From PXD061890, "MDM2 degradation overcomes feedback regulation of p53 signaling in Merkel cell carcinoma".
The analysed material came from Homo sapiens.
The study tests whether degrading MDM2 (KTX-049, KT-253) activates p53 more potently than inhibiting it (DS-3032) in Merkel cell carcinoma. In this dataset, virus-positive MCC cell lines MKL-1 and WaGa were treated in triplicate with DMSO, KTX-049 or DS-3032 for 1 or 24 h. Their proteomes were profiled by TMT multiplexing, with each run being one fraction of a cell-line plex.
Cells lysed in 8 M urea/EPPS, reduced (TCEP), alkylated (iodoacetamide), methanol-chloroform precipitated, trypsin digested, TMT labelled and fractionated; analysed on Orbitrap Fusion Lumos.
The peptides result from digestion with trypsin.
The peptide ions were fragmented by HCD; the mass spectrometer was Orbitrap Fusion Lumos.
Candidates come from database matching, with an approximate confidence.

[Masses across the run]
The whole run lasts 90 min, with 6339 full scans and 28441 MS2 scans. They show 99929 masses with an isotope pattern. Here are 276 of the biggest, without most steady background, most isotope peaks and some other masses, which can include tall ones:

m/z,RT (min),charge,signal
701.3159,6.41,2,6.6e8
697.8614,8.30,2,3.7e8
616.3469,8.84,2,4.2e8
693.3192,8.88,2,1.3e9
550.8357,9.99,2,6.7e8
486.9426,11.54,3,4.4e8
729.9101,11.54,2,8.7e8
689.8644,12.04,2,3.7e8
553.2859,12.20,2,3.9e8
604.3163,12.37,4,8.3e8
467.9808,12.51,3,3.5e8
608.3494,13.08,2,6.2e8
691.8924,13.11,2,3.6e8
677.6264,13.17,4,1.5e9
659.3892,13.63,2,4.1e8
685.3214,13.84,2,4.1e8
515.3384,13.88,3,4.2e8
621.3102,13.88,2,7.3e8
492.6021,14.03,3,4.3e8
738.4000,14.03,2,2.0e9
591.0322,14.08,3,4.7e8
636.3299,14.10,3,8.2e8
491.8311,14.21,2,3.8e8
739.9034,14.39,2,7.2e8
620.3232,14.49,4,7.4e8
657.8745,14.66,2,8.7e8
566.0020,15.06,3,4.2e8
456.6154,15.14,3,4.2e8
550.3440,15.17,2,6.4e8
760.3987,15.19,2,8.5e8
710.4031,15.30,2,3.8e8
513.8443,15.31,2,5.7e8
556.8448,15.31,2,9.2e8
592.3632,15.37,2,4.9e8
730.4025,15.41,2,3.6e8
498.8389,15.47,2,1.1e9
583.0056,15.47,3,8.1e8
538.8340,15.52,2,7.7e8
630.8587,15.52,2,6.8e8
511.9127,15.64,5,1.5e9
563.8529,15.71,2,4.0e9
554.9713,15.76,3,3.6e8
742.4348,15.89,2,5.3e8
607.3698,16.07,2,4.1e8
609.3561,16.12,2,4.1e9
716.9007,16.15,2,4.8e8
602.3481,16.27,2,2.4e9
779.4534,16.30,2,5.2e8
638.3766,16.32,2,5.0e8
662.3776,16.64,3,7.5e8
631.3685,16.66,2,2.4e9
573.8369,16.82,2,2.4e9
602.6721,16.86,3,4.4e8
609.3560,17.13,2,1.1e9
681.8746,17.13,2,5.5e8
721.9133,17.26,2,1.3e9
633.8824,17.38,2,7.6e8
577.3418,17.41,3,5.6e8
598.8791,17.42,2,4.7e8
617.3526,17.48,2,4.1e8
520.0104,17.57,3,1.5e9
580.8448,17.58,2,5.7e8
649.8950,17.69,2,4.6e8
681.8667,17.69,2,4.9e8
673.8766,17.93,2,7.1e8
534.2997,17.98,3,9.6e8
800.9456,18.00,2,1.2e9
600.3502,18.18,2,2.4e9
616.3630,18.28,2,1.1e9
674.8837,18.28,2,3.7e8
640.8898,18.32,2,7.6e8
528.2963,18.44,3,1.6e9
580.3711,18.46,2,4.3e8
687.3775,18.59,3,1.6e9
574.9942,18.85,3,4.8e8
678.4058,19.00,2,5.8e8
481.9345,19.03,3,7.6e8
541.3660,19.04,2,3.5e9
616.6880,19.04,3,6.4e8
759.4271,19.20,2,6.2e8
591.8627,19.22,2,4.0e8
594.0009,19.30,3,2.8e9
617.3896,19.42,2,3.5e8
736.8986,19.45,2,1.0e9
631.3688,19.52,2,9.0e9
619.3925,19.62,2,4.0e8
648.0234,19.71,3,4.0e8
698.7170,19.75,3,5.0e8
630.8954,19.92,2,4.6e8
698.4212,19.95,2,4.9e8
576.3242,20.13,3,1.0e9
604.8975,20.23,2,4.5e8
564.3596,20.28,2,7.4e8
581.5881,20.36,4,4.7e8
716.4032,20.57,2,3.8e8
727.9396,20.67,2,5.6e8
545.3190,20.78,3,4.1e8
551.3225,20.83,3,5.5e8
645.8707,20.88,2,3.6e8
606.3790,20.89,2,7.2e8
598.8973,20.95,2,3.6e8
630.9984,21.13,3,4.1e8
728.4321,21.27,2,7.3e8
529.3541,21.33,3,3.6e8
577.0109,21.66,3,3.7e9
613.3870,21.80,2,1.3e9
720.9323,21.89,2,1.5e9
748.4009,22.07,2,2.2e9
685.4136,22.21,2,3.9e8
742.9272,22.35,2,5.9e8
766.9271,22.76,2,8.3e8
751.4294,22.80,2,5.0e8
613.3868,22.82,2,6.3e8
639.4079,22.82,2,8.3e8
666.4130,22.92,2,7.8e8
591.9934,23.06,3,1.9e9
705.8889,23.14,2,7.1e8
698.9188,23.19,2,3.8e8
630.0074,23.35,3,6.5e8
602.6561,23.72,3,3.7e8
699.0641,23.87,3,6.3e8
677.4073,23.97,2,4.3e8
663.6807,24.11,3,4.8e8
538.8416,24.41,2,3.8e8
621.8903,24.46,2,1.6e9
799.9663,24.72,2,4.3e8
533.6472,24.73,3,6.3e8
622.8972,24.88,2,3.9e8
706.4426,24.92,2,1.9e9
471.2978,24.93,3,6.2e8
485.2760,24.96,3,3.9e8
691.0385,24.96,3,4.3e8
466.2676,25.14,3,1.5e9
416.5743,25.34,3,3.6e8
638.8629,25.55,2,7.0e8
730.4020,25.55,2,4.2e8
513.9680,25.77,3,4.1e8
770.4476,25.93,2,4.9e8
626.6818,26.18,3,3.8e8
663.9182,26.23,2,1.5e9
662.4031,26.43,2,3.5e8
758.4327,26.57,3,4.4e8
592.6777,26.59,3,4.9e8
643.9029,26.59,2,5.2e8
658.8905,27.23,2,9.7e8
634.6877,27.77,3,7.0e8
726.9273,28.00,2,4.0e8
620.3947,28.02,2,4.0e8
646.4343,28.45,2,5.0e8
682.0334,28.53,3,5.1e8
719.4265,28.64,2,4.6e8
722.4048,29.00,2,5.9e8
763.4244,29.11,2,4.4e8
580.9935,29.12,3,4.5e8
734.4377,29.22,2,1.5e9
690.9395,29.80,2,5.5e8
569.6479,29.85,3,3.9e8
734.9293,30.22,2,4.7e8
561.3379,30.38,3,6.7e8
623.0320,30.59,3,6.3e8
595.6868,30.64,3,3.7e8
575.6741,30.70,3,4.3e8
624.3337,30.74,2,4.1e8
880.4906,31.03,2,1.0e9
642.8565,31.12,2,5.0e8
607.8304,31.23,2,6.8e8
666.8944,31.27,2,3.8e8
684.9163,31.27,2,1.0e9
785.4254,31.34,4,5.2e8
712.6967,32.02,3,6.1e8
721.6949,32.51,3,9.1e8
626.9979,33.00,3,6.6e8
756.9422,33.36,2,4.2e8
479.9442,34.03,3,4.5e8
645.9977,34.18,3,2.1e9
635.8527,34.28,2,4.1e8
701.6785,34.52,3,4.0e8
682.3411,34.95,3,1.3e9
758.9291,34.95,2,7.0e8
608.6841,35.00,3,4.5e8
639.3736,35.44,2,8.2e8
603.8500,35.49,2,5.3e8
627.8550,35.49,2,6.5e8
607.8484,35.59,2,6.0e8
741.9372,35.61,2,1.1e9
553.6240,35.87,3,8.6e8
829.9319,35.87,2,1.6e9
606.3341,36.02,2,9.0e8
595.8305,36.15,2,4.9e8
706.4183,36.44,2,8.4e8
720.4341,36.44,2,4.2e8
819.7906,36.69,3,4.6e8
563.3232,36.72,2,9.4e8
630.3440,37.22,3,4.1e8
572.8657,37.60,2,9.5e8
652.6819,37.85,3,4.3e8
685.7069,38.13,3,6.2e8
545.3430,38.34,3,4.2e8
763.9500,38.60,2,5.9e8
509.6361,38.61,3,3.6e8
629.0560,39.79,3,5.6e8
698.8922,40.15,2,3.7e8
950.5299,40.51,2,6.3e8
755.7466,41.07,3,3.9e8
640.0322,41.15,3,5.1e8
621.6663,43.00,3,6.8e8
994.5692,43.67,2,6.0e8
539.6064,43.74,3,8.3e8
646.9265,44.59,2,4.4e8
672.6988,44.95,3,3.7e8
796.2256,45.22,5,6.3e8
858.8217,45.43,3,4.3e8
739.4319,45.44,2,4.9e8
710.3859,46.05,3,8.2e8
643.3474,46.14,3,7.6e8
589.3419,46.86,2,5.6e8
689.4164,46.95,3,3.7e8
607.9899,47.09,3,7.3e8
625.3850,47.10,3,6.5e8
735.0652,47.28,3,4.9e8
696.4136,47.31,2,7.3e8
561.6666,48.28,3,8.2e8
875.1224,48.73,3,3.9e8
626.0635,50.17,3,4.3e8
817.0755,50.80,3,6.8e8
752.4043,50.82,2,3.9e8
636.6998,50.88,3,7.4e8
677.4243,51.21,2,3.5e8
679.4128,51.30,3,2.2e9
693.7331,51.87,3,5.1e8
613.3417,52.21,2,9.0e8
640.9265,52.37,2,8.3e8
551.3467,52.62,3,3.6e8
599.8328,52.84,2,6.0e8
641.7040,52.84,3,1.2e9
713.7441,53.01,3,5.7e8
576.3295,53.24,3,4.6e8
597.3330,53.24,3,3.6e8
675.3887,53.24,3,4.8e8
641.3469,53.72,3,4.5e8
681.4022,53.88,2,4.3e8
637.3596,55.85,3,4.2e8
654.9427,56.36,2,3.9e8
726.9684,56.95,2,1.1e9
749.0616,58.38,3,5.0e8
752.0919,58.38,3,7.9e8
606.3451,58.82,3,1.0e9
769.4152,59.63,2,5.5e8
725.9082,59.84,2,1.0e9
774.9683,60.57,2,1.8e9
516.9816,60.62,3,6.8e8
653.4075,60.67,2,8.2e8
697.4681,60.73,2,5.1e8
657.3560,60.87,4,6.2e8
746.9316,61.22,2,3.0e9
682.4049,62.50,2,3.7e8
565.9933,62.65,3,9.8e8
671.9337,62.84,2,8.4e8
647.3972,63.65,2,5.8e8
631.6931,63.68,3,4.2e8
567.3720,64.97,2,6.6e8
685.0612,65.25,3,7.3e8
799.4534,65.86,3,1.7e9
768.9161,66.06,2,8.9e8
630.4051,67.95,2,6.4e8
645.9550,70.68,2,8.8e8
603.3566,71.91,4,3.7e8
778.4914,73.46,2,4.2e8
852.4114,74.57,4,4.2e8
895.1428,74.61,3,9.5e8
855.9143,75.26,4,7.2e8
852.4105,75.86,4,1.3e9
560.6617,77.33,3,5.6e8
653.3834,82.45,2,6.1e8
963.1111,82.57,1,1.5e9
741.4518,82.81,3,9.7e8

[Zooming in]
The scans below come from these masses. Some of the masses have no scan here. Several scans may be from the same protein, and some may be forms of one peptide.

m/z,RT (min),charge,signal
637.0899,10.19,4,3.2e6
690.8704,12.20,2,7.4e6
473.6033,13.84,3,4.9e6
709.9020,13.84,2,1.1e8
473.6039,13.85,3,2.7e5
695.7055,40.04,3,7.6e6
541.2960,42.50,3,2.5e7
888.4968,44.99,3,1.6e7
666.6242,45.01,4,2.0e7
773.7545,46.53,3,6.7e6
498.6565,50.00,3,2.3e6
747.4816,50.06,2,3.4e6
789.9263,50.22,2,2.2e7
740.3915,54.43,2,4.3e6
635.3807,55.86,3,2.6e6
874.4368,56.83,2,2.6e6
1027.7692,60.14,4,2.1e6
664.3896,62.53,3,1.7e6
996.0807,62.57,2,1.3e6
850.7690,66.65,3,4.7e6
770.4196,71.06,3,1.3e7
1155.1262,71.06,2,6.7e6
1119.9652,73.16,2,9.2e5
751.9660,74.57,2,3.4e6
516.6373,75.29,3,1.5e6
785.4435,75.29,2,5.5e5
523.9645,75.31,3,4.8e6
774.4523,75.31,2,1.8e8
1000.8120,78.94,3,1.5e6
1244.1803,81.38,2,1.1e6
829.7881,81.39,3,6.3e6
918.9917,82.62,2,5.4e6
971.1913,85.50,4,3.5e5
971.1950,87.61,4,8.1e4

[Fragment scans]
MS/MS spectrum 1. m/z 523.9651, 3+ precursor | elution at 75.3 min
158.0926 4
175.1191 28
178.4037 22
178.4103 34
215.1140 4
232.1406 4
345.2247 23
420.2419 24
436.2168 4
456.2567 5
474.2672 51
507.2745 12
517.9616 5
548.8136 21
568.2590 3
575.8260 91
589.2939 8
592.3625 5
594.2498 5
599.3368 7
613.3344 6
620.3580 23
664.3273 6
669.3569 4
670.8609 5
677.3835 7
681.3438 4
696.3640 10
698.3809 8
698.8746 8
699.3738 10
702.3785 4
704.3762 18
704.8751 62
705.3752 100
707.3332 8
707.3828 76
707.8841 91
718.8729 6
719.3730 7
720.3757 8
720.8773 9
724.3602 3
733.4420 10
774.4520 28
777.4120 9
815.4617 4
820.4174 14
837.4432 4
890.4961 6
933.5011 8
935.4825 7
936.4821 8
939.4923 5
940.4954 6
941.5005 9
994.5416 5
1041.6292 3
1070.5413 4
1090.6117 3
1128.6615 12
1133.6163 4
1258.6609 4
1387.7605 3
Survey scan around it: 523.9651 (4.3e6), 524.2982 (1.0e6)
Top hit: [TMTpro]-DSLIIIDELGR + a sodium ion in place of a proton (+21.982 Da) (site open) - 0.90
Ions assigned:
y1-NH3	158.0926
y1	175.1191
y2-NH3	215.1140
y2	232.1406
y3	345.2247
b1	420.2419
y4-H2O	456.2567
y4	474.2672
b2	507.2745
p-H2O(3+)	517.9616
y10(2+)	575.8260
a3	592.3625
y5-NH3	594.2498
b3	620.3580
y6-NH3	707.3332
y6	724.3602
b4	733.4420
y7-NH3	820.4174
y7	837.4432
y8-NH3	933.5011
y10-NH3	1133.6163

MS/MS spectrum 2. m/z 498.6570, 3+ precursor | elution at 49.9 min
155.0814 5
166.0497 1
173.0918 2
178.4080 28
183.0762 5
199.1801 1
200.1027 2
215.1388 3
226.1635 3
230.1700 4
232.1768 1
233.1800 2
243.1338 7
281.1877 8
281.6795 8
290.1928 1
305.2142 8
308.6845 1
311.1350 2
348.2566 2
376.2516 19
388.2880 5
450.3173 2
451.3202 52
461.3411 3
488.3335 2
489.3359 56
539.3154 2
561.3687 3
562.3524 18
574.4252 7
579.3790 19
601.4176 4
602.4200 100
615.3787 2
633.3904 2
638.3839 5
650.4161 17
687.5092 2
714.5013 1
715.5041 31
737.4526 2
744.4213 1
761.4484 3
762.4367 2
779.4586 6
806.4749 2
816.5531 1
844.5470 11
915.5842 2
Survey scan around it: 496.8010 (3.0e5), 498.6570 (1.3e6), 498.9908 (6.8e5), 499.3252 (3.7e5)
Top hit: [TMTpro]-ALLLEAQK[TMTpro] - 0.99
Ions assigned:
int. AQ	200.1027
int. LE-CO	215.1388
y1(2+)	226.1635
int. LE	243.1338
y2-NH3(2+)	281.6795
y2(2+)	290.1928
cleaved tag	305.2142
a1	348.2566
b1	376.2516
y1	451.3202
a2	461.3411
b2	489.3359
y2-H2O	561.3687
y2-NH3	562.3524
a3	574.4252
y2	579.3790
b3	602.4200
y3-NH3	633.3904
y3	650.4161
a4	687.5092
b4	715.5041
y4-H2O	761.4484
y4-NH3	762.4367
y4	779.4586
a5	816.5531
b5	844.5470
b6	915.5842

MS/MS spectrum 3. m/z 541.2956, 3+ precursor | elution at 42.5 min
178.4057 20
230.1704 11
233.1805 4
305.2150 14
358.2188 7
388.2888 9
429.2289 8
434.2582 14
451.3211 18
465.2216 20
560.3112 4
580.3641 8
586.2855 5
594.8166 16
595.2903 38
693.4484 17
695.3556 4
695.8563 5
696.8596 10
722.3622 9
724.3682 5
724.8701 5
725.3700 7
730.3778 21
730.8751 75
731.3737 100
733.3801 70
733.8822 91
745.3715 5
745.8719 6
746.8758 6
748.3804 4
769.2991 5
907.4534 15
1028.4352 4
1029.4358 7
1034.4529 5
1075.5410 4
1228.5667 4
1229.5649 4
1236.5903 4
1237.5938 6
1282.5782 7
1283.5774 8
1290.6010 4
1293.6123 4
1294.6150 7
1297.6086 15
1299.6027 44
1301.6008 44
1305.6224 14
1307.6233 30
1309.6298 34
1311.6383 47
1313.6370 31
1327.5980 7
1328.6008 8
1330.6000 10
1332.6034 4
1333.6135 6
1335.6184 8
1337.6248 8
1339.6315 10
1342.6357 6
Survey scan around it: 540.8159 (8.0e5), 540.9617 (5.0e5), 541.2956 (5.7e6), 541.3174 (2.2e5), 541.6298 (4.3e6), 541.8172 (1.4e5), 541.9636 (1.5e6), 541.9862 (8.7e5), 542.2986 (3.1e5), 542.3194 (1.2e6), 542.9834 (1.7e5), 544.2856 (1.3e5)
Top hit: [TMTpro]-EIMNDLEK[TMTpro] with a sodium ion in place of a proton (+21.982 Da) (unlocalised) - 0.40
Ions assigned:
cleaved tag	305.2150
b1	434.2582
y1	451.3211
y2	580.3641
y7(2+)	594.8166
y3	693.4484
y6	1075.5410

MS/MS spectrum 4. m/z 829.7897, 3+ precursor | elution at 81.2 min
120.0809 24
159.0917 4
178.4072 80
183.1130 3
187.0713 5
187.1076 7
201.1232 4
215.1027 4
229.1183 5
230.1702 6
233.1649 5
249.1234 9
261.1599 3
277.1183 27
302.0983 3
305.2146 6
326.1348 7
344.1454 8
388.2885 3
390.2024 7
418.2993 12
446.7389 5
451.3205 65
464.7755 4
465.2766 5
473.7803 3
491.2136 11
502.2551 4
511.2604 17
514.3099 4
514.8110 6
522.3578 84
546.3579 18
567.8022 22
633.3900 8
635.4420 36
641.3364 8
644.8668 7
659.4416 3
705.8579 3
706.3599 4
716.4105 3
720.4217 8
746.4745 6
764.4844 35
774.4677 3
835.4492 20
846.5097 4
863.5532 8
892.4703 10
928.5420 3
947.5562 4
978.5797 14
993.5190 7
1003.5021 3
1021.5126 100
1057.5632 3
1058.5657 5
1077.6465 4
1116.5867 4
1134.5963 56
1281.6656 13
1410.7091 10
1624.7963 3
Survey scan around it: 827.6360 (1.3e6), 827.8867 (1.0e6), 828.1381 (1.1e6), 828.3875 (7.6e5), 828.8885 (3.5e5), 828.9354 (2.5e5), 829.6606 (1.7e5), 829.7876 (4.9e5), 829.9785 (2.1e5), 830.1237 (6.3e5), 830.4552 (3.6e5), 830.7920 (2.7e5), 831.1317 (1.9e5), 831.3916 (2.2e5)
Top hit: [TMTpro]-LQSSDGEIFEVDVEIAK[TMTpro] - 0.99
Ions assigned:
Imm-F	120.0809
int. GE	187.0713
int. VD-CO	187.1076
int. EV-CO	201.1232
int. VD	215.1027
int. EV	229.1183
int. IF-CO	233.1649
int. FE-CO	249.1234
int. IF	261.1599
int. FE	277.1183
int. DGE	302.0983
cleaved tag	305.2146
int. EVD-H2O	326.1348
int. EVD	344.1454
int. EIF	390.2024
b1	418.2993
y1	451.3205
int. FEVD	491.2136
y2	522.3578
b2	546.3579
b3	633.3900
y3	635.4420
b4	720.4217
y4-H2O	746.4745
y4	764.4844
b5	835.4492
y5	863.5532
b6	892.4703
y6	978.5797
a7	993.5190
b7-H2O	1003.5021
b7	1021.5126
y7	1077.6465
b8-H2O	1116.5867
b8	1134.5963
b9	1281.6656
b10	1410.7091
b12	1624.7963

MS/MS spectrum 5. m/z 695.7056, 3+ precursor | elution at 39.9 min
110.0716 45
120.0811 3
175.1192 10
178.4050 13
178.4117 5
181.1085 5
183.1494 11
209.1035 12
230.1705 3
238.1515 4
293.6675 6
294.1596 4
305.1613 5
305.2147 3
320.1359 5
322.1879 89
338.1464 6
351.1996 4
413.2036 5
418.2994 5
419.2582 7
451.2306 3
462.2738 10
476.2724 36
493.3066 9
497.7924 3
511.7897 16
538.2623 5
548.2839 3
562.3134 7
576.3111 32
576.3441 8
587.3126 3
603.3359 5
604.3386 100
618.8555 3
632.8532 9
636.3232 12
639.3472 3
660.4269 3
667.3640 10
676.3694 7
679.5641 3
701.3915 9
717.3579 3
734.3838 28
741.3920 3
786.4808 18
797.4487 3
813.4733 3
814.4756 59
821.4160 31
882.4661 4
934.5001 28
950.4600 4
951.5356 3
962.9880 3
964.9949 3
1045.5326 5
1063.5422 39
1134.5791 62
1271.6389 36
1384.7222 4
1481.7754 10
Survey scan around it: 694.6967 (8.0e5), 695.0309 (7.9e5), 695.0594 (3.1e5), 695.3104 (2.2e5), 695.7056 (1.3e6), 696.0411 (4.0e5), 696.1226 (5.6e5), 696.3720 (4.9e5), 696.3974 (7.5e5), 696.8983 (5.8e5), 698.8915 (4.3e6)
Top hit: [TMTpro]-NGQPIHAELSPVTDFR - 0.99
Ions assigned:
Imm-H	110.0716
Imm-F	120.0811
y1	175.1192
int. HA-CO	181.1085
int. HA	209.1035
y2-NH3	305.1613
cleaved tag	305.2147
int. HAE-H2O	320.1359
y2	322.1879
int. HAE	338.1464
int. PVTD	413.2036
b1	419.2582
int. IHAE	451.2306
b7(2+)	511.7897
y4	538.2623
int. PIHAE	548.2839
b8(2+)	576.3111
a3	576.3441
b3-NH3	587.3126
b3	604.3386
b9(2+)	632.8532
y11(2+)	636.3232
b10-H2O(2+)	667.3640
b10(2+)	676.3694
b4	701.3915
y6-NH3	717.3579
y6	734.3838
y13(2+)	741.3920
a5	786.4808
b5-NH3	797.4487
b5	814.4756
y7	821.4160
b14(2+)	882.4661
y8	934.5001
b6	951.5356
y9-H2O	1045.5326
y9	1063.5422
y10	1134.5791
y11	1271.6389
y12	1384.7222
y13	1481.7754

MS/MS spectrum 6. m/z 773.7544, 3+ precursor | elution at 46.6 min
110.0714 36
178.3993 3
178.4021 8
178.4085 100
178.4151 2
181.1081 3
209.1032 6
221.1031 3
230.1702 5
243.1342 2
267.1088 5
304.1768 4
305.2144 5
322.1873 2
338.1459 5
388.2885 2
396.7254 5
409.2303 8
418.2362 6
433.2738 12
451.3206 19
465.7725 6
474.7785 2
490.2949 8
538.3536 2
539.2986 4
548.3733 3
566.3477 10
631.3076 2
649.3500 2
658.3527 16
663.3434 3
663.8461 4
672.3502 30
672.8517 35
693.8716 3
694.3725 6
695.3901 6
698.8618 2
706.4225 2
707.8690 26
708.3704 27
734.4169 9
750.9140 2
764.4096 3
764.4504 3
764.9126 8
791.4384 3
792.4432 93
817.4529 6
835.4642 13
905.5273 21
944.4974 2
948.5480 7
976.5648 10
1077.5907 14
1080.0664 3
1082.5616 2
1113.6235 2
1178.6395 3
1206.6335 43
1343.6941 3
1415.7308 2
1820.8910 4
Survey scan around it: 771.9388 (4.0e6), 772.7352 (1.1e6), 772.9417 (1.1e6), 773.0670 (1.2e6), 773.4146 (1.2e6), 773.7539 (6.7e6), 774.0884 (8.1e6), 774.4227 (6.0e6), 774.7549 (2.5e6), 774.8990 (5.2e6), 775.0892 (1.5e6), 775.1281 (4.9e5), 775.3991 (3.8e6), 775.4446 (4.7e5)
Top hit: [TMTpro]-QGPFTLEEHALPEDK[TMTpro] - 0.99
Ions assigned:
Imm-H	110.0714
int. HA-CO	181.1081
int. HA	209.1032
int. LE	243.1342
int. EH	267.1088
cleaved tag	305.2144
int. HAL	322.1873
int. EHA	338.1459
y4(2+)	396.7254
b1	433.2738
y1	451.3206
b2	490.2949
y2	566.3477
b9-H2O(2+)	663.3434
b9-H2O(2+) iso1	663.8461
b9(2+)	672.3502
b9(2+) iso1	672.8517
y3	695.3901
b10-H2O(2+)	698.8618
a4	706.4225
b10(2+)	707.8690
b10(2+) iso1	708.3704
b4	734.4169
b11(2+)	764.4096
y4	792.4432
b5-H2O	817.4529
b5	835.4642
y5	905.5273
b6	948.5480
y6	976.5648
b7	1077.5907
y7	1113.6235
a8	1178.6395
b8	1206.6335
b9	1343.6941

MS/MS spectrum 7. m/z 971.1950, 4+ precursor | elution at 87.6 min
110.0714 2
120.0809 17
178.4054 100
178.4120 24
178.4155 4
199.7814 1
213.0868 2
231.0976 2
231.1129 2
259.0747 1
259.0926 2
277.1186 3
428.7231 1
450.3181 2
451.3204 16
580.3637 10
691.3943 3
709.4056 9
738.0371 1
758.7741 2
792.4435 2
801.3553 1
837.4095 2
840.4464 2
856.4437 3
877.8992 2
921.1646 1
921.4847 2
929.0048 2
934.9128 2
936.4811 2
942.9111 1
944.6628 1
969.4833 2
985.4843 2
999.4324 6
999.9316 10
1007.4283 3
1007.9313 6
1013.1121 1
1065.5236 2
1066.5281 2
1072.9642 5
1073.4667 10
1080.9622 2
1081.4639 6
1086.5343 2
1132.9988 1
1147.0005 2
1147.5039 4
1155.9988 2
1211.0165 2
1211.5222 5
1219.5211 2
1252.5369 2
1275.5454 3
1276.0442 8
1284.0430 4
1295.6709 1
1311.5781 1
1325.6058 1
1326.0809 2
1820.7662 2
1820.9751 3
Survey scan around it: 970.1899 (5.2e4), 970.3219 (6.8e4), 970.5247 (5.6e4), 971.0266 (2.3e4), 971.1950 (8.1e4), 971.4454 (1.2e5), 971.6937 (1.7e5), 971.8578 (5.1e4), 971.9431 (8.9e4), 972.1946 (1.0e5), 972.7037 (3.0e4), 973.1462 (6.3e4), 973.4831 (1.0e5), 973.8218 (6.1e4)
Top hit: [TMTpro]-C[Carbamidomethyl]AVSDVEMQEHYDEFFEEVFTEM[Oxidation]EEK[TMTpro] - 0.98
Ions assigned:
Imm-H	110.0714
Imm-F	120.0809
y4(2+)	428.7231
y1	451.3204
y2	580.3637
y3-H2O	691.3943
y3	709.4056
y4-CH4SO	792.4435
b5	837.4095
y4	856.4437
y5-CH4SO	921.4847
b13(2+)	934.9128
b6	936.4811
y5	985.4843
b14(2+)	999.4324
b14(2+) iso1	999.9316
b7	1065.5236
b7 iso1	1066.5281
b15(2+)	1072.9642
b15(2+) iso1	1073.4667
y6	1086.5343
b17(2+)	1211.0165
b18(2+)	1275.5454
b18(2+) iso1	1276.0442

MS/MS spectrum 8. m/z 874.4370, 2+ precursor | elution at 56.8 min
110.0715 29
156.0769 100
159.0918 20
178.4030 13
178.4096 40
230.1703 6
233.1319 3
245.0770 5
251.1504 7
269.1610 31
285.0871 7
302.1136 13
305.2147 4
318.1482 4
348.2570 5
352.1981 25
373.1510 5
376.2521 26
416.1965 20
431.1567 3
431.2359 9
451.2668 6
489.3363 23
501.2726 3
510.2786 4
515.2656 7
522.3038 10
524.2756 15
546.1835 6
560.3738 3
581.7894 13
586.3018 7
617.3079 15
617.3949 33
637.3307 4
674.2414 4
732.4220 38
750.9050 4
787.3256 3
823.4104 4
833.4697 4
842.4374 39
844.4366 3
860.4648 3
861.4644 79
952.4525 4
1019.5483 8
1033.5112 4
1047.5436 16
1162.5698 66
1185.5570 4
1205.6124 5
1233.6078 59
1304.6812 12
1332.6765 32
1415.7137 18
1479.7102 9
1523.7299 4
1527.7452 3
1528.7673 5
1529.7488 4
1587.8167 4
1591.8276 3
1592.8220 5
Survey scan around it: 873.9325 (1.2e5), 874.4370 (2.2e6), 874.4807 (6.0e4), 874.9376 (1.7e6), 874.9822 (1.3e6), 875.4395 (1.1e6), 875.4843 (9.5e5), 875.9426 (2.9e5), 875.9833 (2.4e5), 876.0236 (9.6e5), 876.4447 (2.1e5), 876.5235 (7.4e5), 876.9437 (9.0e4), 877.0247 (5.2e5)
Top hit: [TMTpro]-ALQDEWDAVM[Oxidation]LH - 0.99
Ions assigned:
Imm-H	110.0715
y1	156.0769
Imm-W	159.0918
int. DE	245.0770
y2-H2O	251.1504
y2	269.1610
int. WD	302.1136
cleaved tag	305.2147
int. AVM[Oxidation]	318.1482
a1	348.2570
y3-CH4SO	352.1981
int. WDA	373.1510
b1	376.2521
y3	416.1965
int. DEW	431.1567
int. AVM[Oxidation]L	431.2359
y4-CH4SO	451.2668
b2	489.3363
y4	515.2656
y5-CH4SO	522.3038
int. DEWD	546.1835
y5	586.3018
b3	617.3949
y6-CH4SO	637.3307
b4	732.4220
y7-CH4SO	823.4104
a5	833.4697
p-CH4SO(2+)	842.4374
b5-NH3	844.4366
b5	861.4644
y8-CH4SO	952.4525
a6	1019.5483
b6	1047.5436
b7	1162.5698
a8	1205.6124
b8	1233.6078
a9	1304.6812
b9	1332.6765
b10-CH4SO	1415.7137
b10	1479.7102

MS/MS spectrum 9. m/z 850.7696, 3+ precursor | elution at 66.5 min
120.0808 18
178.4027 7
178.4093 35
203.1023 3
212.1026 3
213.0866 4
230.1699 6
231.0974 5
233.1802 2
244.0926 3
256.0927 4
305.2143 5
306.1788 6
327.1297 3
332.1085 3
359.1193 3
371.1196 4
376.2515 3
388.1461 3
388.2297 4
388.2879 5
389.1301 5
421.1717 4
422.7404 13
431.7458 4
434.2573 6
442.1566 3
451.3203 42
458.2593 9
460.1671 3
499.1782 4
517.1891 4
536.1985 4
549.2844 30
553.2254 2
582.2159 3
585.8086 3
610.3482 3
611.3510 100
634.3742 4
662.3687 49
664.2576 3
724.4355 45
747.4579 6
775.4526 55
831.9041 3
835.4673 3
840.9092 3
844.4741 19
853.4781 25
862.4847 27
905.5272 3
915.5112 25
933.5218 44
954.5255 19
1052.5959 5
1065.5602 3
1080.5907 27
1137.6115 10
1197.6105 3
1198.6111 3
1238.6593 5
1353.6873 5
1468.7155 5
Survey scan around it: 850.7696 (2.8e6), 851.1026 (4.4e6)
Top hit: [TMTpro]-EDLISAFGTDDQTEIC[Carbamidomethyl]K[TMTpro] - 0.99
Ions assigned:
Imm-F	120.0808
int. TE-CO	203.1023
int. TE-H2O	213.0866
int. TE	231.0974
int. DQ	244.0926
cleaved tag	305.2143
y2(2+)	306.1788
int. TDD	332.1085
int. DDQ	359.1193
int. GTDD	389.1301
int. FGTD	421.1717
b1	434.2573
y1	451.3203
int. TDDQ	460.1671
b2	549.2844
y2	611.3510
a3	634.3742
b3	662.3687
y3	724.4355
a4	747.4579
b4	775.4526
y4-H2O	835.4673
b5-H2O	844.4741
y4	853.4781
b5	862.4847
a6	905.5272
b6-H2O	915.5112
b6	933.5218
y5	954.5255
a7	1052.5959
y6-NH3	1065.5602
b7	1080.5907
b8	1137.6115
y7	1197.6105
y7 iso1	1198.6111
b9	1238.6593
b10	1353.6873
b11	1468.7155

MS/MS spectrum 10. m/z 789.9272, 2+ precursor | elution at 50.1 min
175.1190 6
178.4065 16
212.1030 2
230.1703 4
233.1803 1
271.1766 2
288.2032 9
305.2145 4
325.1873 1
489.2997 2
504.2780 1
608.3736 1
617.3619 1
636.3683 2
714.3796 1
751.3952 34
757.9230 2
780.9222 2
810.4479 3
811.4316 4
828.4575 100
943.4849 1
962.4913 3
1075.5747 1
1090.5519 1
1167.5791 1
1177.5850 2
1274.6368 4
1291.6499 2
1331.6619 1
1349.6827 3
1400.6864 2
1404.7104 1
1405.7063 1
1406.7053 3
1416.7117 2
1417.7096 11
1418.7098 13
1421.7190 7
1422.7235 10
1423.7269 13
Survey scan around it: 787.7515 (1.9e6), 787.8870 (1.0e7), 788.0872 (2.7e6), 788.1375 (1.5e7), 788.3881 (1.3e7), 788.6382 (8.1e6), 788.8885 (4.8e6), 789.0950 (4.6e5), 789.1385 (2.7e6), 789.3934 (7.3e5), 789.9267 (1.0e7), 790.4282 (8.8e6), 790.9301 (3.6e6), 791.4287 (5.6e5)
Top hit: [TMTpro]-PSFDPNLSELR - 0.99
Ions assigned:
y1	175.1190
int. PN	212.1030
y2-NH3	271.1766
y2	288.2032
cleaved tag	305.2145
int. PNL	325.1873
b2	489.2997
y4	504.2780
a3	608.3736
y5	617.3619
b3	636.3683
y6-NH3	714.3796
b4	751.3952
p-H2O(2+)	780.9222
y7-H2O	810.4479
y7-NH3	811.4316
y7	828.4575
y8	943.4849
b6	962.4913
b7	1075.5747
y9	1090.5519
y10	1177.5850
b9	1291.6499

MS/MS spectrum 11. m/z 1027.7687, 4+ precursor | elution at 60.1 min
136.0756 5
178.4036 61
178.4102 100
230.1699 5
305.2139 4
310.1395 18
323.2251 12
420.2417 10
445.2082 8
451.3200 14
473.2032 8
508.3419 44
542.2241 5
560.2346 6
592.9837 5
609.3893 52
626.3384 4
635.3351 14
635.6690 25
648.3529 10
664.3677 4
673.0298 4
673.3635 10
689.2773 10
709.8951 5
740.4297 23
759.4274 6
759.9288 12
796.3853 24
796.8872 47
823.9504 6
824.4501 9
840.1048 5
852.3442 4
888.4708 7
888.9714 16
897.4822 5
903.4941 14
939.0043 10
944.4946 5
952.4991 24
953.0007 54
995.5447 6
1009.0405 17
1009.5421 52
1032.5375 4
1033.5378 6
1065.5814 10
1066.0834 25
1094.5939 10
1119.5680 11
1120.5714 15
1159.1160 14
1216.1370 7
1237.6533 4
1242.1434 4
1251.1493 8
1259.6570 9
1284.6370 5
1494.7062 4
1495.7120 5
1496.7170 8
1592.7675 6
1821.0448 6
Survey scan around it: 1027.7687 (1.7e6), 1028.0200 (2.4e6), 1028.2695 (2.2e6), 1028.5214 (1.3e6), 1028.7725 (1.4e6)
Top hit: unassigned

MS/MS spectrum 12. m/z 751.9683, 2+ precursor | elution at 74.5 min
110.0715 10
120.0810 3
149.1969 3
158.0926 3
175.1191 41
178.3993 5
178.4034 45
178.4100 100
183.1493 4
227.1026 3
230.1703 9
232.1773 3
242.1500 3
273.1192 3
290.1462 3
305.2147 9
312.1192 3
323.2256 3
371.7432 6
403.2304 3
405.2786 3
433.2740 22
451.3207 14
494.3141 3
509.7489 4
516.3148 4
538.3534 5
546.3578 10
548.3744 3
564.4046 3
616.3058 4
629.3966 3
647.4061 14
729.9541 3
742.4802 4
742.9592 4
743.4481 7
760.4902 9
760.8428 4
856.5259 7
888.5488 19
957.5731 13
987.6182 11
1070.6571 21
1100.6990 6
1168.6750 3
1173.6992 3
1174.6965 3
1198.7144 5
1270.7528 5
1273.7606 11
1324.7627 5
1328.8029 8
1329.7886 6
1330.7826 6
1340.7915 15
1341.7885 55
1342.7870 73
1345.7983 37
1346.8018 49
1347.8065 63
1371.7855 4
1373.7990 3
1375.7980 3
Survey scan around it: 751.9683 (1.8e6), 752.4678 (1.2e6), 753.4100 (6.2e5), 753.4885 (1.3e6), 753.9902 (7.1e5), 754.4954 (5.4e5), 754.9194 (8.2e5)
Top hit: [TMTpro]-QLTIQVLLDR - 0.99
Ions assigned:
y1-NH3	158.0926
y1	175.1191
y2-NH3	273.1192
y2	290.1462
cleaved tag	305.2147
y3	403.2304
a1	405.2786
b1	433.2740
y4	516.3148
b2	546.3578
b3-H2O	629.3966
b3	647.4061
b4-H2O	742.4802
p-H2O(2+)	742.9592
y6	743.4481
b4	760.4902
y7	856.5259
b5	888.5488
y8	957.5731
b6	987.6182
y9	1070.6571
b7	1100.6990
b9	1328.8029

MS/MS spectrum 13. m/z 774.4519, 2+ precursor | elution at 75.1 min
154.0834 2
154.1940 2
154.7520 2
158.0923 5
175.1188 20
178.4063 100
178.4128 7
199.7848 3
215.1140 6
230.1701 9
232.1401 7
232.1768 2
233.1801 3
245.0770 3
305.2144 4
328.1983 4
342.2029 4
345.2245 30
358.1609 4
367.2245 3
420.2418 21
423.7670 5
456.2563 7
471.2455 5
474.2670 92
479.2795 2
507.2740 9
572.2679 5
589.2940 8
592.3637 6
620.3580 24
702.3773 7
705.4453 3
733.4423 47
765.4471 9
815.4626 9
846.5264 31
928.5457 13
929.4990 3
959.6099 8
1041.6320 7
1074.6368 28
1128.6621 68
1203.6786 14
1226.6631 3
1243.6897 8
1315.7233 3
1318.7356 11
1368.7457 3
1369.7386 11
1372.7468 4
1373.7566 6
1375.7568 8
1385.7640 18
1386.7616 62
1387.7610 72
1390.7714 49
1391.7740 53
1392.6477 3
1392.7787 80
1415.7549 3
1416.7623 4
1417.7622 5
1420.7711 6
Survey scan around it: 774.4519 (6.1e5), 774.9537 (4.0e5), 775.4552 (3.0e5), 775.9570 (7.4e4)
Against scan 1, this peptide measures about 21.98 Da lighter. The peaks in common include that scan's b1, b2, b3, b4, y1, y2, y3 and y4. Moved by the same mass: scan 1's y6 to 702.3773, y7 to 815.4626.
Top hit: [TMTpro]-DSLIIIDELGR - 0.99
Ions assigned:
y1-NH3	158.0923
y1	175.1188
y2-NH3	215.1140
y2	232.1401
int. DE	245.0770
cleaved tag	305.2144
y3-NH3	328.1983
int. IID	342.2029
y3	345.2245
int. IDE	358.1609
b1	420.2418
y4-H2O	456.2563
int. IIDE	471.2455
y4	474.2670
a2	479.2795
b2	507.2740
y5-NH3	572.2679
y5	589.2940
a3	592.3637
b3	620.3580
y6	702.3773
a4	705.4453
b4	733.4423
p-H2O(2+)	765.4471
y7	815.4626
b5	846.5264
y8	928.5457
b6	959.6099
y9	1041.6320
b7	1074.6368
y10	1128.6621
b8	1203.6786

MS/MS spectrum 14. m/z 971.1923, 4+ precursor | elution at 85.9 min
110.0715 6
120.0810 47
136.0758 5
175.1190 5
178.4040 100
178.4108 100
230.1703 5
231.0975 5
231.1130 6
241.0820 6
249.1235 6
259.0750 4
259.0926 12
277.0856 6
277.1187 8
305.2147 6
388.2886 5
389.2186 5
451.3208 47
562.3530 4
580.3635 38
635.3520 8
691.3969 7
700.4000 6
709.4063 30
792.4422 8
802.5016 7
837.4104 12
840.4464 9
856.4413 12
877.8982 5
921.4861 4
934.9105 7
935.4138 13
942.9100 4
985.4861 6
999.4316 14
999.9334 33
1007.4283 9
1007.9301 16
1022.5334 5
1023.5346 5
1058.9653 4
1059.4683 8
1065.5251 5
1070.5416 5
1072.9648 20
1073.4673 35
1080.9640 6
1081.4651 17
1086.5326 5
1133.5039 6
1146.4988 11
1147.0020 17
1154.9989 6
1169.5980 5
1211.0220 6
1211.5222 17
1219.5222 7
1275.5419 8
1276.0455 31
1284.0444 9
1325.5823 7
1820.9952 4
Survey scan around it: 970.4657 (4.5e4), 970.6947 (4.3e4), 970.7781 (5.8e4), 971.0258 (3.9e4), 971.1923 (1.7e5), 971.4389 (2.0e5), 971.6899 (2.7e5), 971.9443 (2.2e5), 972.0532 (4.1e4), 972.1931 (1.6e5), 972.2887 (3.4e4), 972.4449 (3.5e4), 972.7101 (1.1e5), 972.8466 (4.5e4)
Same precursor as scan 7, but 2 min earlier. Shared peaks include that scan's b17(2+), b18(2+), y1, y2, y3, y4, y5 and y6.
Top hit: [TMTpro]-C[Carbamidomethyl]AVSDVEMQEHYDEFFEEVFTEM[Oxidation]EEK[TMTpro] - 0.99
Ions assigned:
Imm-H	110.0715
Imm-F	120.0810
Imm-Y	136.0758
cleaved tag	305.2147
y1	451.3208
y2-H2O	562.3530
y2	580.3635
b3	635.3520
y3-H2O	691.3969
y3	709.4063
y4-CH4SO	792.4422
b5	837.4104
y4	856.4413
y5-CH4SO	921.4861
b13(2+)	934.9105
b13(2+) iso1	935.4138
y5	985.4861
b14(2+)	999.4316
b14(2+) iso1	999.9334
y6-CH4SO	1022.5334
y6-CH4SO iso1	1023.5346
b7	1065.5251
b15(2+)	1072.9648
b15(2+) iso1	1073.4673
y6	1086.5326
b16(2+)	1146.4988
b16(2+) iso1	1147.0020
y7-CH4SO	1169.5980
b17(2+)	1211.0220
b17(2+) iso1	1211.5222
b18(2+)	1275.5419

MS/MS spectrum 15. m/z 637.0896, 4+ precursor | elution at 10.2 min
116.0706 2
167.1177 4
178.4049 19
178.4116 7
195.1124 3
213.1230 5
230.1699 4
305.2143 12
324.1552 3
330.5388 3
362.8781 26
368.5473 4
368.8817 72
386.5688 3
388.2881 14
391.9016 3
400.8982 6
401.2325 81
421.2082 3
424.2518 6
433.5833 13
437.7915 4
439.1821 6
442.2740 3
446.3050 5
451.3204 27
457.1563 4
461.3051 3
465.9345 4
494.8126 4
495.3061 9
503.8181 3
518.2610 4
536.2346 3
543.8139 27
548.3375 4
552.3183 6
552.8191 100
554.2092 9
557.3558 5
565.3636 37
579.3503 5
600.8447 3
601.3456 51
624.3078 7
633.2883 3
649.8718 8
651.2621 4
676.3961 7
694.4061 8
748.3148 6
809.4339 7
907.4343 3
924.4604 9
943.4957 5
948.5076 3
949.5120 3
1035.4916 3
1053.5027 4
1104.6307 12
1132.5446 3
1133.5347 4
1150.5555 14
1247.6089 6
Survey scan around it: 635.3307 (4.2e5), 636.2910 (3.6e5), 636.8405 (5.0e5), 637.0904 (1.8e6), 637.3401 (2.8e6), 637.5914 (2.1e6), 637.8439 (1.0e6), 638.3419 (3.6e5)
Top hit: [TMTpro]-HK[TMTpro]DDPPPPEDDENK[TMTpro] - 0.99
Ions assigned:
int. PP-CO	167.1177
int. PP	195.1124
cleaved tag	305.2143
int. PPE	324.1552
b3(3+)	330.5388
b4(3+)	368.8817
b5(3+)	401.2325
int. PPPE	421.2082
b6(3+)	433.5833
b2(2+)	437.7915
int. PPED	439.1821
b1	442.2740
y1	451.3204
int. PEDD	457.1563
b7(3+)	465.9345
b3(2+)	495.3061
int. PPPPE	518.2610
int. PPPED	536.2346
b4-H2O(2+)	543.8139
y2-NH3	548.3375
b4(2+)	552.8191
int. PPEDD	554.2092
y2	565.3636
b5(2+)	601.3456
y8(2+)	624.3078
int. PPPPED	633.2883
b6(2+)	649.8718
int. PPPEDD	651.2621
y3-H2O	676.3961
y3	694.4061
y4	809.4339
y5-NH3	907.4343
y5	924.4604
y6-H2O	1035.4916
y6	1053.5027
b4	1104.6307
y7-H2O	1132.5446
y7-NH3	1133.5347
y7	1150.5555
y8	1247.6089

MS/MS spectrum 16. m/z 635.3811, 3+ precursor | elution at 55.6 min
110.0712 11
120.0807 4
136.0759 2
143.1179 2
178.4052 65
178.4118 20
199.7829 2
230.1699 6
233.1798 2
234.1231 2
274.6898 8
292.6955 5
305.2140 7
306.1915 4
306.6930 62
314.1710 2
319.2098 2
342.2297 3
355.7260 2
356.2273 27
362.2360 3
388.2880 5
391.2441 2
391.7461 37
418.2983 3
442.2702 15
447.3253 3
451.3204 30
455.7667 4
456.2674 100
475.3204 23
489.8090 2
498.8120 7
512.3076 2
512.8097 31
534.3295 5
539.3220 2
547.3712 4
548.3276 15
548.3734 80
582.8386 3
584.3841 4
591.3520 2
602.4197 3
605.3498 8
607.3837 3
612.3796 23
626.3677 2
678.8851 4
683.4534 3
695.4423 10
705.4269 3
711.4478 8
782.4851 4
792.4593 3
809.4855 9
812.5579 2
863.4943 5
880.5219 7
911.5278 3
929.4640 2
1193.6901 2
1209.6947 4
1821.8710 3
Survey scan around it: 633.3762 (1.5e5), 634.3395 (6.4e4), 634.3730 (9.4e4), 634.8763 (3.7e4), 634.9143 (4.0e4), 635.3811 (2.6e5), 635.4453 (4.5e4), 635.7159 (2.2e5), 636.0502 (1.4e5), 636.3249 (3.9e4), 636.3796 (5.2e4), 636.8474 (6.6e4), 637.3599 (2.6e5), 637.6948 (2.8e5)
Top hit: [TMTpro]-GIHVAELANFPK[TMTpro] - 0.99
Ions assigned:
Imm-H	110.0712
Imm-F	120.0807
y2(2+)	274.6898
cleaved tag	305.2140
b3(2+)	306.6930
int. AEL	314.1710
b4(2+)	356.2273
b1	362.2360
b5(2+)	391.7461
a2	447.3253
y1	451.3204
b6(2+)	456.2674
b2	475.3204
b7(2+)	512.8097
b8-H2O(2+)	539.3220
b8(2+)	548.3276
y2	548.3734
a3	584.3841
b9(2+)	605.3498
b3	612.3796
b10(2+)	678.8851
a4	683.4534
y3	695.4423
b4	711.4478
b5	782.4851
y4-NH3	792.4593
y4	809.4855
y5-NH3	863.4943
y5	880.5219
b6	911.5278
y8	1193.6901
b9	1209.6947

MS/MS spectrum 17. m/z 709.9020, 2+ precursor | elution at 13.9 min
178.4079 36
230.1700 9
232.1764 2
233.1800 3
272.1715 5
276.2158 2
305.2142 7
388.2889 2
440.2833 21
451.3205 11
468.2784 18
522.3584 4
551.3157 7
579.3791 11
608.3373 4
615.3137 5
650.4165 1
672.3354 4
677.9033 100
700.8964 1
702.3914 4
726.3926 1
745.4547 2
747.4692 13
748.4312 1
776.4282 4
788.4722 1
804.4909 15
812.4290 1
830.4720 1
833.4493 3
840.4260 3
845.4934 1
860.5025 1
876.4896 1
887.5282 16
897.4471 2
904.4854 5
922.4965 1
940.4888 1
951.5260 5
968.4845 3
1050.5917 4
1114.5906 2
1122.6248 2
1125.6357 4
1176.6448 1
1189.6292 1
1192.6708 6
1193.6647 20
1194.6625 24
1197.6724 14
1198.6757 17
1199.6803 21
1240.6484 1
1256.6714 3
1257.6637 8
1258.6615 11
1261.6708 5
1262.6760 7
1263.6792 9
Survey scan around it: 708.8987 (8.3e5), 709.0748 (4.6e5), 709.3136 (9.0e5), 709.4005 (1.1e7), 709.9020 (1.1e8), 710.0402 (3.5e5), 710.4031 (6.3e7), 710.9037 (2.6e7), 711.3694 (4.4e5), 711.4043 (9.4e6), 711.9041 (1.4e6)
Top hit: [TMTpro]-YM[Oxidation]GPAGAK[TMTpro] - 0.99
Ions assigned:
cleaved tag	305.2142
a1	440.2833
y1	451.3205
b1	468.2784
y2	522.3584
b2-CH4SO	551.3157
y3	579.3791
b3-CH4SO	608.3373
b2	615.3137
y4	650.4165
b3	672.3354
p-CH4SO(2+)	677.9033
p-H2O(2+)	700.8964
y5	747.4692
b5-CH4SO	776.4282
y6	804.4909
a5	812.4290
b6-CH4SO	833.4493
b5	840.4260
y7-CH4SO	887.5282
b6	897.4471
b7-CH4SO	904.4854
a7	940.4888
y7	951.5260
b7	968.4845

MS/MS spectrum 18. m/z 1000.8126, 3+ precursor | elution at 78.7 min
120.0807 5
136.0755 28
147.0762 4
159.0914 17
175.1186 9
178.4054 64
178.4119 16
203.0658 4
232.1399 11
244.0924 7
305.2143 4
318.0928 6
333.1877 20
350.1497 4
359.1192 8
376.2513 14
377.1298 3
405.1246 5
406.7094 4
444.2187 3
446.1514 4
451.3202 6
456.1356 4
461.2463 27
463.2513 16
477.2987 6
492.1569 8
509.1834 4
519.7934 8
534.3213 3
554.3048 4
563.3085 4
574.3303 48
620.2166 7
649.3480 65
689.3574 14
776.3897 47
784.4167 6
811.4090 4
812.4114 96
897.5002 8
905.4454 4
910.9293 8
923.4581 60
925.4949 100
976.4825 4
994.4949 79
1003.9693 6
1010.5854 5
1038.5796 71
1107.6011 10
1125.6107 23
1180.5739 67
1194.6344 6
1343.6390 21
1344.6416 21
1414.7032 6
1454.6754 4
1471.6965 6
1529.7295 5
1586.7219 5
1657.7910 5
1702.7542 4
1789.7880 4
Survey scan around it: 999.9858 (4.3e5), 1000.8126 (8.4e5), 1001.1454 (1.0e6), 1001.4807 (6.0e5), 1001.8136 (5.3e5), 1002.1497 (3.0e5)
Top hit: [TMTpro]-ATGDYLLSSSDDQYWAFSDIQTGR - 0.99
Ions assigned:
Imm-F	120.0807
Imm-Y	136.0755
Imm-W	159.0914
y1	175.1186
int. SD	203.0658
y2	232.1399
int. DQ	244.0924
cleaved tag	305.2143
int. SDD	318.0928
y3	333.1877
int. YW	350.1497
int. DDQ	359.1192
b1	376.2513
int. SSSD	377.1298
int. SSDD	405.1246
y4-NH3	444.2187
int. SDDQ	446.1514
y4	461.2463
b2	477.2987
b3	534.3213
y5	574.3303
b4	649.3480
y6	689.3574
y7	776.3897
a5	784.4167
b5	812.4114
a6	897.5002
y8-H2O	905.4454
y8	923.4581
b6	925.4949
y9-H2O	976.4825
y9	994.4949
a7	1010.5854
b7	1038.5796
b8-H2O	1107.6011
b8	1125.6107
y10	1180.5739
b9-H2O	1194.6344
y11	1343.6390
y11 iso1	1344.6416
b11	1414.7032
y12-NH3	1454.6754
y12	1471.6965
b12	1529.7295
y13	1586.7219
b13	1657.7910

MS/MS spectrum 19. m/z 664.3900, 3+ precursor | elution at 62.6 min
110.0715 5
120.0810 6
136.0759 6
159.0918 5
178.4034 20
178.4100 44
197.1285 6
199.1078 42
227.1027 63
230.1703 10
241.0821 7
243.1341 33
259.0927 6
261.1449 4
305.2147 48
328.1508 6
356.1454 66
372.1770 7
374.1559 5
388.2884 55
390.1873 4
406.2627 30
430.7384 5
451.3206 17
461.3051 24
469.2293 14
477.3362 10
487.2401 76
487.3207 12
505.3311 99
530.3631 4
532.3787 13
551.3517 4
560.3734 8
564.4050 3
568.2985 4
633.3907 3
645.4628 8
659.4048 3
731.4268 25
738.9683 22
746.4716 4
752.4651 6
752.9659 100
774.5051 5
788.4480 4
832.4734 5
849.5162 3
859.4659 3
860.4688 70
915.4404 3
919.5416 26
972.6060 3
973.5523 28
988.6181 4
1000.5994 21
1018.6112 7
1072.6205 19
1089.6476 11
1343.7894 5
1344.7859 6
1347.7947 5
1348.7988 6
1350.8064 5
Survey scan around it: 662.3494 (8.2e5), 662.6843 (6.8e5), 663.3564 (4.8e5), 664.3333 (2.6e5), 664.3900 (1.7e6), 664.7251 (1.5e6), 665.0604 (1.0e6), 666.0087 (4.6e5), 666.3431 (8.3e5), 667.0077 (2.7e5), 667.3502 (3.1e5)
Top hit: [TMTpro]-TVPEELVK[TMTpro]PEEL - 0.99
Ions assigned:
int. VP	197.1285
int. PE-CO	199.1078
int. PE	227.1027
int. EE-H2O	241.0821
y2-H2O	243.1341
int. EE	259.0927
y2	261.1449
cleaved tag	305.2147
int. PEE	356.1454
y3-H2O	372.1770
y3	390.1873
b1	406.2627
y4-H2O	469.2293
a2	477.3362
y4	487.2401
b2-H2O	487.3207
b2	505.3311
int. K[TMTpro]P	530.3631
int. VK[TMTpro]	532.3787
int. PEELV	568.2985
int. LVK[TMTpro]	645.4628
int. K[TMTpro]PE	659.4048
b4	731.4268
b8(2+)	752.9659
int. ELVK[TMTpro]	774.5051
int. K[TMTpro]PEE	788.4480
a5	832.4734
b5	860.4688
y5	919.5416
b6	973.5523
y6-H2O	1000.5994
y6	1018.6112
b7	1072.6205

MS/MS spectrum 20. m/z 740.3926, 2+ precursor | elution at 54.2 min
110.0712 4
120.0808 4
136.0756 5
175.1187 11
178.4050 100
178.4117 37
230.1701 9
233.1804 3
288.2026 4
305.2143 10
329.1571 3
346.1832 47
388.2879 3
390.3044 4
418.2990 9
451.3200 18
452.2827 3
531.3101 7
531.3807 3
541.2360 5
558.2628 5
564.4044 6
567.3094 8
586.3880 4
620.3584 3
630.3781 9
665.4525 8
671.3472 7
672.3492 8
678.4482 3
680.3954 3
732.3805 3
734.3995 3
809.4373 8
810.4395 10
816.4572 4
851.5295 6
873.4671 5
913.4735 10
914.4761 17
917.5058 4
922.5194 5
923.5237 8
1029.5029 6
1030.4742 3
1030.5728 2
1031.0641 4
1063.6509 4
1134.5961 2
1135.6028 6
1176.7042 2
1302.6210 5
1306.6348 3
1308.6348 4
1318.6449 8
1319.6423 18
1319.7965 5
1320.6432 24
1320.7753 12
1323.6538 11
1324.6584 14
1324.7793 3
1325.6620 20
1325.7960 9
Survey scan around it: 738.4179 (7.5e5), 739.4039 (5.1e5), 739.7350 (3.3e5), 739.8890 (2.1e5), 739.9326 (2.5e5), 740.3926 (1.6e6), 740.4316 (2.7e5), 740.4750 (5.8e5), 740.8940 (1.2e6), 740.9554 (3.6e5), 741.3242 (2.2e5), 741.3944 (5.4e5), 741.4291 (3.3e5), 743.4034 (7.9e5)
Top hit: [TMTpro]-FDLELPDGNR - 0.99
Ions assigned:
Imm-F	120.0808
y1	175.1187
cleaved tag	305.2143
y3-NH3	329.1571
y3	346.1832
b1	452.2827
y5-NH3	541.2360
y5	558.2628
b2	567.3094
y6	671.3472
b3	680.3954
b4	809.4373
y8	913.4735
b5	922.5194
b7	1134.5961

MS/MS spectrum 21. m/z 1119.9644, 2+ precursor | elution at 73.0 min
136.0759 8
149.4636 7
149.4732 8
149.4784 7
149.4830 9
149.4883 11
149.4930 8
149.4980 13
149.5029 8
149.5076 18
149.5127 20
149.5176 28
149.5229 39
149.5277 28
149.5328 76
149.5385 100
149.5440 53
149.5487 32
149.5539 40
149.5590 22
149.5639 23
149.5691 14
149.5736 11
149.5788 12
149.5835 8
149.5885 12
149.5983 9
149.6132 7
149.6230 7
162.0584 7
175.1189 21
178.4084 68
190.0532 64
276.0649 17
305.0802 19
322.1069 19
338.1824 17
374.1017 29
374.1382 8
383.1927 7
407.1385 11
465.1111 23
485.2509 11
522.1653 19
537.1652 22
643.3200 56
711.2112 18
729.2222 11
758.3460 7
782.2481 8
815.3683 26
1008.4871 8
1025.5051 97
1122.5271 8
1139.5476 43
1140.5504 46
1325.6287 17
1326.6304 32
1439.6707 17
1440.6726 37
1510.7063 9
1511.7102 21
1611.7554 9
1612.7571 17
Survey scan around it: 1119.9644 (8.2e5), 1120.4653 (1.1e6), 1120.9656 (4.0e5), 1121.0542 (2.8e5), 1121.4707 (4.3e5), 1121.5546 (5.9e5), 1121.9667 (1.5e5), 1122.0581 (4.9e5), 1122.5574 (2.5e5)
Top hit: [Acetyl]-M[Oxidation]DC[Carbamidomethyl]YTANWNPLGDSAFYR - 0.99
Ions assigned:
Imm-Y	136.0759
a1	162.0584
y1	175.1189
b1	190.0532
b2	305.0802
y2	338.1824
int. PLGD	383.1927
b3	465.1111
y3	485.2509
y5	643.3200
b5-H2O	711.2112
b5	729.2222
y6	758.3460
b6-H2O	782.2481
y7	815.3683
y9-NH3	1008.4871
y9	1025.5051
y10-NH3	1122.5271
y10	1139.5476
y10 iso1	1140.5504
y11	1325.6287
y12	1439.6707
y13	1510.7063
y14	1611.7554
y14 iso1	1612.7571

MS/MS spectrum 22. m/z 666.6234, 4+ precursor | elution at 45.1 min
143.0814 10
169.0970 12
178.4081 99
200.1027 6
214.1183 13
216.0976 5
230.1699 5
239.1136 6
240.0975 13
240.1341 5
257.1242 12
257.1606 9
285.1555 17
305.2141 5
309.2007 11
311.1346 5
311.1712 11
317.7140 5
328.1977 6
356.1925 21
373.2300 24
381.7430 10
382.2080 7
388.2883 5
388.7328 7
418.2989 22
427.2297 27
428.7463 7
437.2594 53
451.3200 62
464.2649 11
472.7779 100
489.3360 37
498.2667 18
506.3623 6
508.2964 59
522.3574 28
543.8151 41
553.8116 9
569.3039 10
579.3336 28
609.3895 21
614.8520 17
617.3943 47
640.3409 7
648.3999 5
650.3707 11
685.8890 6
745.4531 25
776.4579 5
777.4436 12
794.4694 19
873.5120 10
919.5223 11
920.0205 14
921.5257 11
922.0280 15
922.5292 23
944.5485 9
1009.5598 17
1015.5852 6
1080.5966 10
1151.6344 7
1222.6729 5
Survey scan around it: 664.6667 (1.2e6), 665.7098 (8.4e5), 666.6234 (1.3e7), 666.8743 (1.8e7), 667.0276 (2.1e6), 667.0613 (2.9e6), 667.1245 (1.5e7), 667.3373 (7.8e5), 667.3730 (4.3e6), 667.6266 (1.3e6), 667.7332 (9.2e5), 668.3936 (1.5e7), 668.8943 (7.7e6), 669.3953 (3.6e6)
Top hit: [TMTpro]-LAQQQAAAAAAAAAAASQQGSAK[TMTpro] - 0.99
Ions assigned:
int. AAA	214.1183
int. GSA	216.0976
int. AAAA	285.1555
cleaved tag	305.2141
y5-H2O(2+)	388.7328
b1	418.2989
y1	451.3200
b2	489.3360
y2	522.3574
y3	609.3895
b3	617.3943
y4-H2O	648.3999
b4	745.4531
y5-H2O	776.4579
y5-NH3	777.4436
y5	794.4694
b5	873.5120
y6	922.5292
b6	944.5485
y7	1009.5598
b7	1015.5852
y8	1080.5966
y9	1151.6344
y10	1222.6729

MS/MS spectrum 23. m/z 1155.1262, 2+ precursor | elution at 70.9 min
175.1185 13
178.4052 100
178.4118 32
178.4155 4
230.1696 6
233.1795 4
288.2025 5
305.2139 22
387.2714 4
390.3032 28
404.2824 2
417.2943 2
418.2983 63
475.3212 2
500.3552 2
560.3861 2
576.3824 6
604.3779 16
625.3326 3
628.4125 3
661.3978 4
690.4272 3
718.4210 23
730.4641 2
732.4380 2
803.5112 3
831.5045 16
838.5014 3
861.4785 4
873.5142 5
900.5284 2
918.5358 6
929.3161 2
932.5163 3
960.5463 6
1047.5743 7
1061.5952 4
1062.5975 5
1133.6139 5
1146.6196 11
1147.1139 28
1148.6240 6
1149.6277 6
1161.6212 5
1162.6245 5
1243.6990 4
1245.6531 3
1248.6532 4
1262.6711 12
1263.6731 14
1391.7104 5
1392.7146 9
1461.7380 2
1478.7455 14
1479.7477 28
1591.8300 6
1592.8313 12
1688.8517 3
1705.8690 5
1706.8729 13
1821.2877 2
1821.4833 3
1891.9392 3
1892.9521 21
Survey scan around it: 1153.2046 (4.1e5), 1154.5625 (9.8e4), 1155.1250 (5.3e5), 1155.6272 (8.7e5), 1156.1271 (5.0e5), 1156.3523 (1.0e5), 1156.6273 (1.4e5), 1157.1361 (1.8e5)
Top hit: [TMTpro]-IWNLSENSTSGSTQLVLR - 0.99
Ions assigned:
y1	175.1185
y2	288.2025
cleaved tag	305.2139
y3	387.2714
a1	390.3032
b1	418.2983
y4	500.3552
a2	576.3824
b2	604.3779
y5	628.4125
a3	690.4272
b3	718.4210
a4	803.5112
b4	831.5045
y8	873.5142
b5-H2O	900.5284
b5	918.5358
y9	960.5463
b6	1047.5743
y10	1061.5952
y10 iso1	1062.5975
p-NH3(2+)	1146.6196
p-NH3(2+) iso1	1147.1139
y11	1148.6240
y11 iso1	1149.6277
b7	1161.6212
b7 iso1	1162.6245
y12-NH3	1245.6531
b8	1248.6532
y12	1262.6711
y12 iso1	1263.6731
y13	1391.7104
y14	1478.7455
y15	1591.8300
y15 iso1	1592.8313
y16-NH3	1688.8517
y16	1705.8690
y17	1891.9392

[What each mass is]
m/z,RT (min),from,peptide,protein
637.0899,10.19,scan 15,[TMTpro]-HK[TMTpro]DDPPPPEDDENK[TMTpro],SKP1
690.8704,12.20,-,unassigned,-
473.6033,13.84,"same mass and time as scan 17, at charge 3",[TMTpro]-YM[Oxidation]GPAGAK[TMTpro],MSH2
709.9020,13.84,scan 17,[TMTpro]-YM[Oxidation]GPAGAK[TMTpro],MSH2
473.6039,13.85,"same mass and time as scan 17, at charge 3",[TMTpro]-YM[Oxidation]GPAGAK[TMTpro],MSH2
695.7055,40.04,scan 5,[TMTpro]-NGQPIHAELSPVTDFR,U2AF1
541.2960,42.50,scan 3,[TMTpro]-EIMNDLEK[TMTpro] with a sodium ion in place of a proton (+21.982 Da) (unlocalised) (only a guess),"MSH2, if the peptide is right"
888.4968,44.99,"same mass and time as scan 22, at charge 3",[TMTpro]-LAQQQAAAAAAAAAAASQQGSAK[TMTpro],TBL1XR1
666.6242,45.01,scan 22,[TMTpro]-LAQQQAAAAAAAAAAASQQGSAK[TMTpro],TBL1XR1
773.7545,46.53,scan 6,[TMTpro]-QGPFTLEEHALPEDK[TMTpro],TRUB1
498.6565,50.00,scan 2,[TMTpro]-ALLLEAQK[TMTpro],VPS16 (or a close relative)
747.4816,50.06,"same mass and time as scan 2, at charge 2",[TMTpro]-ALLLEAQK[TMTpro],VPS16 (or a close relative)
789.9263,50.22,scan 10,[TMTpro]-PSFDPNLSELR,MSH2
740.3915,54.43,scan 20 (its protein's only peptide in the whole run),[TMTpro]-FDLELPDGNR,ADAMTS13 (rests on one peptide)
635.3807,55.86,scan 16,[TMTpro]-GIHVAELANFPK[TMTpro],MSH2
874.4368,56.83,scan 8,[TMTpro]-ALQDEWDAVM[Oxidation]LH,PRPF19
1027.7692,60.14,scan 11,unassigned,-
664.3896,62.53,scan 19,[TMTpro]-TVPEELVK[TMTpro]PEEL,PRPF19
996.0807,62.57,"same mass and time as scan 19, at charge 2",[TMTpro]-TVPEELVK[TMTpro]PEEL,PRPF19
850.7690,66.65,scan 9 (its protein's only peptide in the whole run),[TMTpro]-EDLISAFGTDDQTEIC[Carbamidomethyl]K[TMTpro],SBDS (rests on one peptide)
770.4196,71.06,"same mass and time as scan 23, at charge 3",[TMTpro]-IWNLSENSTSGSTQLVLR,TBL1XR1
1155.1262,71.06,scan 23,[TMTpro]-IWNLSENSTSGSTQLVLR,TBL1XR1
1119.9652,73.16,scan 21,[Acetyl]-M[Oxidation]DC[Carbamidomethyl]YTANWNPLGDSAFYR,VPS16
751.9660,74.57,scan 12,[TMTpro]-QLTIQVLLDR,VPS16
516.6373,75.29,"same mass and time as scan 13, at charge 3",[TMTpro]-DSLIIIDELGR,MSH2
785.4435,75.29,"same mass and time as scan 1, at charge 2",[TMTpro]-DSLIIIDELGR with a sodium ion in place of a proton (+21.982 Da); the site is not settled,MSH2
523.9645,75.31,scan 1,"[TMTpro]-DSLIIIDELGR plus a sodium ion in place of a proton (+21.982 Da), site not determined",MSH2
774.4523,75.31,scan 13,[TMTpro]-DSLIIIDELGR,MSH2
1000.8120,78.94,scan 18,[TMTpro]-ATGDYLLSSSDDQYWAFSDIQTGR,PRPF19
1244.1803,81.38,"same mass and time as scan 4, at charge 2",[TMTpro]-LQSSDGEIFEVDVEIAK[TMTpro],SKP1
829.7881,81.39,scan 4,[TMTpro]-LQSSDGEIFEVDVEIAK[TMTpro],SKP1
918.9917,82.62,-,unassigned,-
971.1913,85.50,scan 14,[TMTpro]-C[Carbamidomethyl]AVSDVEMQEHYDEFFEEVFTEM[Oxidation]EEK[TMTpro],U2AF1
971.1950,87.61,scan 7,[TMTpro]-C[Carbamidomethyl]AVSDVEMQEHYDEFFEEVFTEM[Oxidation]EEK[TMTpro],U2AF1

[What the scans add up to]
- Scans 1, 10, 13, 16 and 17: 4 peptides of DNA mismatch repair protein Msh2 (MSH2, P43246). These scans cover residues 66-73, 472-482, 742-752 and 827-838 of its 934 residues. Scan 3 may belong here too.
- Scans 2, 12 and 21: 3 peptides of Vacuolar protein sorting-associated protein 16 homolog (VPS16, Q9H269). These scans cover residues 1-18, 347-354 and 447-456 of its 839 residues. 1 of the peptides could also come from a close relative.
- Scans 4 and 15: 2 peptides of S-phase kinase-associated protein 1 (SKP1, P63208). These scans cover residues 6-22 and 65-78 of its 163 residues.
- Scans 5, 7 and 14: 2 peptides of Splicing factor U2AF 35 kDa subunit (U2AF1, Q01081). These scans cover residues 67-92 and 136-151 of its 240 residues.
- Scans 8, 18 and 19: 3 peptides of Pre-mRNA-processing factor 19 (PRPF19, Q9UMS4). These scans cover residues 77-88, 193-204 and 316-339 of its 504 residues.
- Scans 22 and 23: 2 peptides of F-box-like/WD repeat-containing protein TBL1XR1 (TBL1XR1, Q9BZK7). These scans cover residues 103-125 and 195-212 of its 514 residues.